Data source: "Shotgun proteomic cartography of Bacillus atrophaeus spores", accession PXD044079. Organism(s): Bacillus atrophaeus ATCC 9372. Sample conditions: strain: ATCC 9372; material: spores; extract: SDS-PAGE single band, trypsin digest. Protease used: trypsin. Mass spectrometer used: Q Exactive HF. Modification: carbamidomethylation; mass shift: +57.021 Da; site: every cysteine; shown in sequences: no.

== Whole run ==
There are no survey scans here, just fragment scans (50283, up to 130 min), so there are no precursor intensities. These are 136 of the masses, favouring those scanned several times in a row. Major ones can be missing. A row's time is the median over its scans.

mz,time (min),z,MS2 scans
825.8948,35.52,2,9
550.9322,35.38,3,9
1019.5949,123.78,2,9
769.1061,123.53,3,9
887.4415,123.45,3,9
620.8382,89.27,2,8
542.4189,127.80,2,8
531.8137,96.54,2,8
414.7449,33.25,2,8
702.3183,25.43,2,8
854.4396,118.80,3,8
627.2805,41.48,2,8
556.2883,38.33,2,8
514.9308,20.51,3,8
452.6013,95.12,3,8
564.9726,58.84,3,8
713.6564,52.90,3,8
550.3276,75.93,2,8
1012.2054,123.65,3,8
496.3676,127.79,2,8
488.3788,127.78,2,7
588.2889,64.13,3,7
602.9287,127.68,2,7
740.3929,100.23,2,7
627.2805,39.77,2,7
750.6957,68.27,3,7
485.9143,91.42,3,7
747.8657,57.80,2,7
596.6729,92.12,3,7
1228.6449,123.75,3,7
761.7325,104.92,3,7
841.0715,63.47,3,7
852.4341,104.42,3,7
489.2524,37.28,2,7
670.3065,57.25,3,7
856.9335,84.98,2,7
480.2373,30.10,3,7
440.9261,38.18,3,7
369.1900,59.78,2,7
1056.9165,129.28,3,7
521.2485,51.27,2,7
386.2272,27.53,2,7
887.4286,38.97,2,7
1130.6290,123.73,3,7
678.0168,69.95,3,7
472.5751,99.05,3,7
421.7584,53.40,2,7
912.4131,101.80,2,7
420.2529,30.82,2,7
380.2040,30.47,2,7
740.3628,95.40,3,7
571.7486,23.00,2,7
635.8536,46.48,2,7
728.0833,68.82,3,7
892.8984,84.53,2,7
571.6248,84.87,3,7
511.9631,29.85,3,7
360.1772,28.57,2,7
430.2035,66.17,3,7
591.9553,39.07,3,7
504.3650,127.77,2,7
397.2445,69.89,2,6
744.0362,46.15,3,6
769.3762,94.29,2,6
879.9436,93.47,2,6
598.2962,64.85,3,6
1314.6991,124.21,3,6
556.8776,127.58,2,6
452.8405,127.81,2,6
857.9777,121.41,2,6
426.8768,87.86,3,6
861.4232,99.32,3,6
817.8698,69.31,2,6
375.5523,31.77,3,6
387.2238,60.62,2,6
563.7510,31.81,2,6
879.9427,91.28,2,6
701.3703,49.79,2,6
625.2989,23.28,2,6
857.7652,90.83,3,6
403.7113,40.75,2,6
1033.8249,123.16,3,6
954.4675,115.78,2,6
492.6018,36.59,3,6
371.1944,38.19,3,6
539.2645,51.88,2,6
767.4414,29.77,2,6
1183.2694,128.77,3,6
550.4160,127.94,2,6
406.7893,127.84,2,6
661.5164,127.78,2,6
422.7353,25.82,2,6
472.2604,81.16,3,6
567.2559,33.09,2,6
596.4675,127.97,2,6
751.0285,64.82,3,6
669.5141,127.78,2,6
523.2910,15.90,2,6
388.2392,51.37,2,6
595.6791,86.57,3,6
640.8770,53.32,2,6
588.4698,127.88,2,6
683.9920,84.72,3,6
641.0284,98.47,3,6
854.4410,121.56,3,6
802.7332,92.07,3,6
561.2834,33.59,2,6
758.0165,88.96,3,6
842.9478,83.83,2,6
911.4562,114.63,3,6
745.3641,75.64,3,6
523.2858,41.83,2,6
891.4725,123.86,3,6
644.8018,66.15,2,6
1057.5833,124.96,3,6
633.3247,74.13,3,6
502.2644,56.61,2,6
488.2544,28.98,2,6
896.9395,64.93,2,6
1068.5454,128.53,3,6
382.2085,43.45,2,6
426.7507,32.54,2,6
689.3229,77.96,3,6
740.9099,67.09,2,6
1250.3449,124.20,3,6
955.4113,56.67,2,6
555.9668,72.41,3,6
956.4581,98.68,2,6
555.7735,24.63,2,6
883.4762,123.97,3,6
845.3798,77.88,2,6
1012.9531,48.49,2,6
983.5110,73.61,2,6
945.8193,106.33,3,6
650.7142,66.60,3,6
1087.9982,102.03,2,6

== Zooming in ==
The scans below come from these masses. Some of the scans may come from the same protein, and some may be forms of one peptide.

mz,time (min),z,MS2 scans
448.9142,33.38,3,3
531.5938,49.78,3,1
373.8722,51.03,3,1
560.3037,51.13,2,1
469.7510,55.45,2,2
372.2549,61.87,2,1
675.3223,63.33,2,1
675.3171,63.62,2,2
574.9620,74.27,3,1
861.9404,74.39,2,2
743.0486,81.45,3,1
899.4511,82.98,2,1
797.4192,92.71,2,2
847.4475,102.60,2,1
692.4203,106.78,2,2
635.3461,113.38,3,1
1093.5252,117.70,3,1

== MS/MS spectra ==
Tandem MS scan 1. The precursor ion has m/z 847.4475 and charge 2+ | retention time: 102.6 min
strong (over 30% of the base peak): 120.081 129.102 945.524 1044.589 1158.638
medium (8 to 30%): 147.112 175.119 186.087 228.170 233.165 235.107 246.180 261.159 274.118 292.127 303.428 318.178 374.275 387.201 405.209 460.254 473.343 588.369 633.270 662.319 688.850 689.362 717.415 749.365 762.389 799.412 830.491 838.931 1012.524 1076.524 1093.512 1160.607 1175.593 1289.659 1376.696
Peaks accounted for:
147.112	y1+ +K
246.180	y2+ +V
374.275	y3+ +K
473.343	y4+ +V
588.369	y5+ +D
717.415	y6+ +E
830.491	y7+ +L
945.524	y8+ +D
1044.589	y9+ +V
1158.638	y10+ +N
1289.659	y11+ +M
1376.696	y12+ +S
688.850	y12++
762.389	y13++ +F
318.178	b3+ +LGF
405.209	b4+ +S
749.365	b7+ +MNV
129.102	y1-H2O+
228.170	y2-H2O+
387.201	b4-H2O+
633.270	b6-NH3+
838.931	p-NH3++
235.107	internal FS
274.118	internal GFS-H2O
292.127	internal GFS
120.081	Imm-F
Proposed peptide: LGFSMNVDLEDVKVK
Confidence: confident, 99%

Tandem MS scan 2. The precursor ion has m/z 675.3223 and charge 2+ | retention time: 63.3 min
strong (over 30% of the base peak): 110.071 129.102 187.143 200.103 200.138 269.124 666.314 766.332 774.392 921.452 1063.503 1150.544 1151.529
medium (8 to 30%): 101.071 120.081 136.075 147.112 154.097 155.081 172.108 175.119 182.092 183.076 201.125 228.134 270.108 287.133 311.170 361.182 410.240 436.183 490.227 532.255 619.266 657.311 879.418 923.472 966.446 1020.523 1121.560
Peaks accounted for:
175.119	y1+ +R
361.182	y3+ +GE
490.227	y4+ +E
619.266	y5+ +E
766.332	y6+ +F
879.418	y7+ +I
966.446	y8+ +S
1063.503	y9+ +P
532.255	y9++
1150.544	y10+ +S
200.103	b2+ +QA
287.133	b3+ +S
182.092	b2-H2O+
183.076	b2-NH3+
269.124	b3-H2O+
270.108	b3-NH3+
101.071	a1+
172.108	a2+
666.314	p-H2O++
120.081	Imm-F
Proposed peptide: QASPSIFEEGER
Confidence: confident, 99%

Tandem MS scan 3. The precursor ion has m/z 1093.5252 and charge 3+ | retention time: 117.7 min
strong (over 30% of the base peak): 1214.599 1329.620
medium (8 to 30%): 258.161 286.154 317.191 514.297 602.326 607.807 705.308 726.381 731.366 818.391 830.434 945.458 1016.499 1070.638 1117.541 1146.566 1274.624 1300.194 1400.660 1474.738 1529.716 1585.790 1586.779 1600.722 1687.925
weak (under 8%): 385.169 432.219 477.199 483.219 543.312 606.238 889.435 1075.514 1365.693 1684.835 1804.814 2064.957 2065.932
Peaks accounted for:
317.191	y3+ +AAR
432.219	y4+ +D
602.326	y6+ +GL
731.366	y7+ +E
830.434	y8+ +V
945.458	y9+ +D
1016.499	y10+ +A
1117.541	y11+ +T
1214.599	y12+ +P
607.807	y12++
1329.620	y13+ +D
1400.660	y14+ +A
1529.716	y15+ +E
1600.722	y16+ +A
1804.814	y18+ +GF
477.199	b4+
606.238	b5+ +E
705.308	b6+ +V
818.391	b7+ +L
1075.514	b9+ +KE
1146.566	b10+ +A
1274.624	b11+ +Q
1474.738	b13+ +SL
2064.957	b19+
385.169	internal ADPT
Proposed peptide: SPYEEVLKEAQSLGFAEADPTADVEGLDAAR
Confidence: confident, 99%

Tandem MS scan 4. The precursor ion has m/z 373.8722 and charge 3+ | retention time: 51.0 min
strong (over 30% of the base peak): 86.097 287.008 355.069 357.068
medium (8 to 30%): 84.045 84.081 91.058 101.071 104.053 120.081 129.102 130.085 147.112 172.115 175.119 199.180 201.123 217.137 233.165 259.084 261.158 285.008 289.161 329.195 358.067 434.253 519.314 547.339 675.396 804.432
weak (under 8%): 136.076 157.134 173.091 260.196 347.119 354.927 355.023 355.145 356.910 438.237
Peaks accounted for:
175.119	y1+ +R
434.253	y3+ +MK
547.339	y4+ +I
675.396	y5+ +Q
804.432	y6+ +E
438.237	y7++ +A
217.137	a2+
84.045	Imm-E-H2O
84.081	Imm-K-NH3
86.097	Imm-L/I
101.071	Imm-Q
104.053	Imm-M
Proposed peptide: MIAEQIMKR
Confidence: confident, 99%

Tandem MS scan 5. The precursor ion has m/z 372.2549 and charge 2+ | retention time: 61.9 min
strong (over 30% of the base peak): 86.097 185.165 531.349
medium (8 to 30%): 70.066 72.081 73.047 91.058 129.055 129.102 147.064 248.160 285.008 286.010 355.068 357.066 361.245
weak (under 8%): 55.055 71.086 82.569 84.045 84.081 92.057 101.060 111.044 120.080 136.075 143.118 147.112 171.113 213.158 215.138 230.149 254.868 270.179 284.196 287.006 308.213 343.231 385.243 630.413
Peaks accounted for:
147.112	y1+ +K
248.160	y2+ +T
361.245	y3+ +L
531.349	y5+ +GI
630.413	y6+ +V
213.158	b2+ +LV
270.179	b3+ +G
129.102	y1-H2O+
230.149	y2-H2O+
343.231	y3-H2O+
185.165	a2+
143.118	internal GI-CO
171.113	internal GI
215.138	internal LT
284.196	internal GIL
385.243	internal GILT
72.081	Imm-V
84.081	Imm-K-NH3
86.097	Imm-L/I
Proposed peptide: LVGILTK
Confidence: confident, 99%

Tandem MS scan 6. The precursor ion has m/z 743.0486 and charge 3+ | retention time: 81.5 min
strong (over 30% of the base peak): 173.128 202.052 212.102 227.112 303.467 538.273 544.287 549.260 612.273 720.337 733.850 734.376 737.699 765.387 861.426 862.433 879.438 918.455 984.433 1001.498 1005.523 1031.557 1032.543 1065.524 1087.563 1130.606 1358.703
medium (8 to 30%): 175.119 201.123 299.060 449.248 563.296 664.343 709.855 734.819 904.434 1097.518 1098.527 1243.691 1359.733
Peaks accounted for:
227.112	y2+ +HA
612.273	y6+
984.433	y9+ +DEK
1097.518	y10+ +L
549.260	y10++
201.123	b2+ +TV
918.455	b8+
1031.557	b9+ +L
1130.606	b10+ +V
1243.691	b11+ +L
1358.703	b12+ +D
212.102	y4-NH3++
173.128	a2+
1098.527	y10+ 13C
Proposed peptide: TVFIRDGELVLDEKGDVNHA
Confidence: probable, 90%

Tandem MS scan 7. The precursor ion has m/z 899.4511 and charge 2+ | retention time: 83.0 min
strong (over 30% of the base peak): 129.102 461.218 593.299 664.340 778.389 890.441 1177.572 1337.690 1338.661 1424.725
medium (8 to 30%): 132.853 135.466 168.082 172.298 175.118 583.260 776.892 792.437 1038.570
Peaks accounted for:
175.118	y1+ +R
1038.570	y8+
1337.690	y11+ +PSD
1424.725	y12+ +S
461.218	b4+
890.441	p-H2O++
Proposed peptide: NMKSPSDIYAQQFLR
Confidence: probable, 90%

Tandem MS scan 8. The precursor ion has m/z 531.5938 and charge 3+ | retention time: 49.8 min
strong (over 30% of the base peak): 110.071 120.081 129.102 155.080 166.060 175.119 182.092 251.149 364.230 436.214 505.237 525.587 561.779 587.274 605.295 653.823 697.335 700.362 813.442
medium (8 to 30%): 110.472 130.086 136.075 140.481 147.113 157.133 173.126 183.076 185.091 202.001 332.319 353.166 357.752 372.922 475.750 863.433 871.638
Peaks accounted for:
175.119	y1+ +R
505.237	y8++
561.779	y9++ +I
605.295	y10++ +S
653.823	y11++ +P
436.214	y11+++
697.335	y12++ +S
182.092	b2-H2O+
183.076	b2-NH3+
525.587	p-H2O+++
185.091	internal SP
120.081	Imm-F
Proposed peptide: QASPSIFEEGERSR
Confidence: probable, 90%

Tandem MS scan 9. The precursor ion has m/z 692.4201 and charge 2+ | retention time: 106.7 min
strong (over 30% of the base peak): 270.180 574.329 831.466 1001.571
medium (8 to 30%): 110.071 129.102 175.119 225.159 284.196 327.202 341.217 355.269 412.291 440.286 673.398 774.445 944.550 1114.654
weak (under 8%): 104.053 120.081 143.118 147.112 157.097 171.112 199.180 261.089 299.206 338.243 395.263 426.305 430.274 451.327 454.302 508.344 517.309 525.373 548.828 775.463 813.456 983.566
Peaks accounted for:
175.119	y1+ +R
430.274	y4+ +GVV
517.309	y5+ +S
574.329	y6+ +G
673.398	y7+ +V
774.445	y8+ +T
831.466	y9+ +G
944.550	y10+ +L
1001.571	y11+ +G
1114.654	y12+ +L
157.097	b2+ +VG
270.180	b3+ +L
440.286	b5+ +LG
813.456	y9-H2O+
983.566	y11-H2O+
548.828	y12-H2O++
129.102	a2+
412.291	a5+
143.118	internal GL-CO
171.112	internal GL
284.196	internal GLL
341.217	internal GLLG
Proposed peptide: VGLLGLGTVGSGVVR
Confidence: confident, 99%

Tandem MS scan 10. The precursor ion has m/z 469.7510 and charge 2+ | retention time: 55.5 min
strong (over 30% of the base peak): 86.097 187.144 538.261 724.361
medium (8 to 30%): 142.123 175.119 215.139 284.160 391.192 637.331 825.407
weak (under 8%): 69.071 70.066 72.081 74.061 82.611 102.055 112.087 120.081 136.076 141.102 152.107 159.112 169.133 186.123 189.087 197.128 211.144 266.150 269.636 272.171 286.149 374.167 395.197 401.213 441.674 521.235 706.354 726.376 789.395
Peaks accounted for:
175.119	y1+ +R
391.192	y3+ +SE
538.261	y4+ +F
269.636	y4++
637.331	y5+ +V
724.361	y6+ +S
825.407	y7+ +T
215.139	b2+ +IT
286.149	y2-H2O+
374.167	y3-NH3+
521.235	y4-NH3+
706.354	y6-H2O+
197.128	b2-H2O+
284.160	b3-H2O+
187.144	a2+
189.087	internal TS
72.081	Imm-V
74.061	Imm-T
86.097	Imm-L/I
102.055	Imm-E
112.087	Imm-R-NH3
120.081	Imm-F
Proposed peptide: ITSVFSER
Confidence: confident, 99%

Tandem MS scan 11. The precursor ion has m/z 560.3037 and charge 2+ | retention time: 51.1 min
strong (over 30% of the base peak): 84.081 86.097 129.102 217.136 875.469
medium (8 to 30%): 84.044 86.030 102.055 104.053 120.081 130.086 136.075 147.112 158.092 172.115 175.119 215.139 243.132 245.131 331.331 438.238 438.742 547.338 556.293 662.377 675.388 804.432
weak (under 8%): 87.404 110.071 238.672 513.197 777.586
The same neutral mass as scan 4, in a different charge state and at about the same time. Recurring here: scan 4's y1+, y4+, y5+, y6+ and y7++.
Peaks accounted for:
175.119	y1+ +R
547.338	y4+ +IMK
675.388	y5+ +Q
804.432	y6+ +E
875.469	y7+ +A
438.238	y7++
245.131	b2+ +MI
158.092	y1-NH3+
217.136	a2+
84.044	Imm-E-H2O
84.081	Imm-K-NH3
86.097	Imm-L/I
102.055	Imm-E
104.053	Imm-M
Proposed peptide: MIAEQIMKR
Confidence: confident, 99%

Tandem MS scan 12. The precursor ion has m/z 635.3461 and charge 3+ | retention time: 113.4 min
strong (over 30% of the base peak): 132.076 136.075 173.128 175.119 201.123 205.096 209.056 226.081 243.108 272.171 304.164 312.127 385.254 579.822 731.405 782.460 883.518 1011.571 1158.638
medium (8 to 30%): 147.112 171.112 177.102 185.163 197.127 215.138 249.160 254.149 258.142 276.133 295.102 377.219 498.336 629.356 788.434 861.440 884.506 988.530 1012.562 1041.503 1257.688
Peaks accounted for:
175.119	y1+ +R
272.171	y2+ +P
385.254	y3+ +L
498.336	y4+ +L
782.460	y6+ +FH
883.518	y7+ +T
1011.571	y8+ +Q
1158.638	y9+ +F
579.822	y9++
629.356	y10++ +V
731.405	y12++ +GF
243.108	b2+ +NQ
226.081	b2-NH3+
312.127	b3-H2O+
171.112	internal IG
173.128	internal SI-CO
177.102	internal GF-CO
201.123	internal SI
205.096	internal GF
258.142	internal SIG
276.133	internal FQ
304.164	internal GFV
Proposed peptide: NQSIGFVFQTFHLLPR
Confidence: confident, 99%

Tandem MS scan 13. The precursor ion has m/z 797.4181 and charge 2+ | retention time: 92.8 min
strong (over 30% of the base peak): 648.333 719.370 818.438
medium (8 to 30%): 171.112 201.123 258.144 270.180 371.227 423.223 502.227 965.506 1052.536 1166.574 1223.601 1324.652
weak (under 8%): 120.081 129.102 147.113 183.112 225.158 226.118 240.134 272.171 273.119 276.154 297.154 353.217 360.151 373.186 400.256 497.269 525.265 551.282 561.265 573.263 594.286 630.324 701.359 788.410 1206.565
Peaks accounted for:
147.113	y1+ +K
276.154	y2+ +E
423.223	y3+ +F
551.282	y4+ +Q
648.333	y5+ +P
719.370	y6+ +A
818.438	y7+ +V
965.506	y8+ +F
1052.536	y9+ +S
1166.574	y10+ +N
1223.601	y11+ +G
1324.652	y12+ +T
171.112	b2+ +LG
270.180	b3+ +V
371.227	b4+ +T
129.102	y1-H2O+
258.144	y2-H2O+
630.324	y5-H2O+
701.359	y6-H2O+
1206.565	y11-NH3+
353.217	b4-H2O+
525.265	b6-NH3+
788.410	p-H2O++
183.112	internal VT-H2O
201.123	internal VT
226.118	internal PQ
273.119	internal TGN
297.154	internal APQ
360.151	internal TGNS
373.186	internal PQF
502.227	internal PQFE
120.081	Imm-F
Proposed peptide: LGVTGNSFVAPQFEK
Confidence: confident, 99%

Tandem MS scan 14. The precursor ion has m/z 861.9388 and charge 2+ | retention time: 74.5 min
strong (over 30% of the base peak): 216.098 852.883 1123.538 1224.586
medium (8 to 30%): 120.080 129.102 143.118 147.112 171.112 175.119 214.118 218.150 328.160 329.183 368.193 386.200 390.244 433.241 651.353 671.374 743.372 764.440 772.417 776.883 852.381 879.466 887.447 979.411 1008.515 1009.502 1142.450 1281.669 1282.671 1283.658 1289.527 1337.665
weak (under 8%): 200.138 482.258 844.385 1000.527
Peaks accounted for:
175.119	y1+ +R
390.244	y3+ +SK
651.353	y5+ +NF
764.440	y6+ +I
879.466	y7+ +D
1008.515	y8+ +E
1123.538	y9+ +D
1224.586	y10+ +T
1337.665	y11+ +I
776.883	y13++ +SQ
171.112	b2+ +GI
386.200	b4+ +SQ
368.193	b4-H2O+
482.258	b5-NH3+
143.118	a2+
216.098	internal SQ
329.183	internal ISQ
120.080	Imm-F
Proposed peptide: GISQITDEDINFSKR
Confidence: confident, 99%
Probably co-isolated: VNNIGPGAINTPINAEK [z=2] - y1+ 147.112, b2+ 214.118, b3+ 328.160, y6+ 671.374, y7+ 772.417, y13+ 1281.669

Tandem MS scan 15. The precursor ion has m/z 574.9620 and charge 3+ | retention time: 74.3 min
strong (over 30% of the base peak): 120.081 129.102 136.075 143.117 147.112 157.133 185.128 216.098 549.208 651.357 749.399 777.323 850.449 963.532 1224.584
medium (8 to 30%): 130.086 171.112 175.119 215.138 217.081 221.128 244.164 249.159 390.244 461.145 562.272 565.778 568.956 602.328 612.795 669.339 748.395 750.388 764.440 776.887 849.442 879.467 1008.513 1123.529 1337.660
The same neutral mass as scan 14, in a different charge state and at about the same time. Recurring here: scan 14's y5+, y6+, y7+, y8+, y9+, y10+, y11+ and y13++.
Peaks accounted for:
175.119	y1+ +R
390.244	y3+ +SK
651.357	y5+ +NF
764.440	y6+ +I
879.467	y7+ +D
1008.513	y8+ +E
1123.529	y9+ +D
562.272	y9++
1224.584	y10+ +T
612.795	y10++
1337.660	y11+ +I
669.339	y11++
776.887	y13++ +SQ
171.112	b2+ +GI
143.117	a2+
568.956	p-H2O+++
120.081	Imm-F
Proposed peptide: GISQITDEDINFSKR
Confidence: confident, 99%

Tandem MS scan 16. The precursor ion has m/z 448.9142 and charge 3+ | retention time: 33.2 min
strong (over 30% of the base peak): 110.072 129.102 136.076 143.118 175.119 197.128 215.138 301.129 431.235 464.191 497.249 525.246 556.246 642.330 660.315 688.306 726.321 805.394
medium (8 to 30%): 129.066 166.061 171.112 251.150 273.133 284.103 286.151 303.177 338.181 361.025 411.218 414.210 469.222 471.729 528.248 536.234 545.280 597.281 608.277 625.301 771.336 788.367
Peaks accounted for:
411.218	y11+++
251.150	b2+ +IH
129.102	y1-H2O+
110.072	Imm-H
Proposed peptide: IHVKDQVGSFSK
Confidence: possible, 60%
Probably co-isolated: EIYHYPNQQR [z=3] - y1+ 175.119, y2+ 303.177, y3+ 431.235, y4+ 545.280, y5+ 642.330, y6+ 805.394

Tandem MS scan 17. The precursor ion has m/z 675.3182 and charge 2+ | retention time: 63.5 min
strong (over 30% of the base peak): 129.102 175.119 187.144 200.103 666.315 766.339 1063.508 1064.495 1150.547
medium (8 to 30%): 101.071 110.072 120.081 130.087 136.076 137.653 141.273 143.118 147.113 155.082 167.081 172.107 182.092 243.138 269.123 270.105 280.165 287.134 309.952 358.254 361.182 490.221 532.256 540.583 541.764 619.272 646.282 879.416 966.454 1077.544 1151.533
Same precursor as scan 2 and at about the same time. Recurring here: that scan's y4+, y5+, y6+, y7+, y8+, y9+, y9++ and y10+.
Peaks accounted for:
175.119	y1+ +R
361.182	y3+ +GE
490.221	y4+ +E
619.272	y5+ +E
766.339	y6+ +F
879.416	y7+ +I
966.454	y8+ +S
1063.508	y9+ +P
532.256	y9++
1150.547	y10+ +S
200.103	b2+ +QA
287.134	b3+ +S
182.092	b2-H2O+
269.123	b3-H2O+
270.105	b3-NH3+
101.071	a1+
172.107	a2+
666.315	p-H2O++
120.081	Imm-F
Proposed peptide: QASPSIFEEGER
Confidence: confident, 99%

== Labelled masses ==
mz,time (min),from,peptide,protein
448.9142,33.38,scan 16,IHVKDQVGSFSK (uncertain),"Homoserine dehydrogenase (A0ABM5M0Z4), if the peptide is right"
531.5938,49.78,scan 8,QASPSIFEEGERSR,Acetoin degradation regulation pathway protein (A0ABN3ZBE6)
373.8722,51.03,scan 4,MIAEQIMKR,Acetoin degradation regulation pathway protein (A0ABN3ZBE6)
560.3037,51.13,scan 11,MIAEQIMKR,Acetoin degradation regulation pathway protein (A0ABN3ZBE6)
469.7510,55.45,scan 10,ITSVFSER,Homoserine dehydrogenase (A0ABM5M0Z4)
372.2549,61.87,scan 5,LVGILTK,Acetoin degradation regulation pathway protein (A0ABN3ZBE6)
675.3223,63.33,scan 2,QASPSIFEEGER,Acetoin degradation regulation pathway protein (A0ABN3ZBE6)
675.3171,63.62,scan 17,QASPSIFEEGER,Acetoin degradation regulation pathway protein (A0ABN3ZBE6)
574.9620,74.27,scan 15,GISQITDEDINFSKR,Homoserine dehydrogenase (A0ABM5M0Z4)
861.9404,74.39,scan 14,GISQITDEDINFSKR,Homoserine dehydrogenase (A0ABM5M0Z4)
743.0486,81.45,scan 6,TVFIRDGELVLDEKGDVNHA,ABC transporter (ATP-binding protein) (A0ABM5M145)
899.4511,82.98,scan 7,NMKSPSDIYAQQFLR,Homoserine dehydrogenase (A0ABM5M0Z4)
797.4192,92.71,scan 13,LGVTGNSFVAPQFEK,Homoserine dehydrogenase (A0ABM5M0Z4)
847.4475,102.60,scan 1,LGFSMNVDLEDVKVK,Homoserine dehydrogenase (A0ABM5M0Z4)
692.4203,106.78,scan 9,VGLLGLGTVGSGVVR,Homoserine dehydrogenase (A0ABM5M0Z4)
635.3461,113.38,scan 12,NQSIGFVFQTFHLLPR,ABC transporter (ATP-binding protein) (A0ABM5M145)
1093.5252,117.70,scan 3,SPYEEVLKEAQSLGFAEADPTADVEGLDAAR,Homoserine dehydrogenase (A0ABM5M0Z4)

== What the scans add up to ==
- Scans 1, 3, 7, 9, 10, 13, 14 and 15: 7 peptides of Homoserine dehydrogenase (BATR1942_13955, A0ABM5M0Z4). These scans cover residues 6-20, 174-204, 212-241, 323-352 and 365-372 of its 433 residues. Scan 16 may belong here too.
- Scans 2, 4, 5, 8, 11 and 17: 4 peptides of Acetoin degradation regulation pathway protein (BATR1942_12660, A0ABN3ZBE6). These scans cover residues 1-9, 55-68 and 114-120 of its 214 residues.
- Scans 6 and 12: 2 peptides of ABC transporter (ATP-binding protein) (BATR1942_14570, A0ABM5M145). These scans cover residues 82-97 and 210-229 of its 229 residues.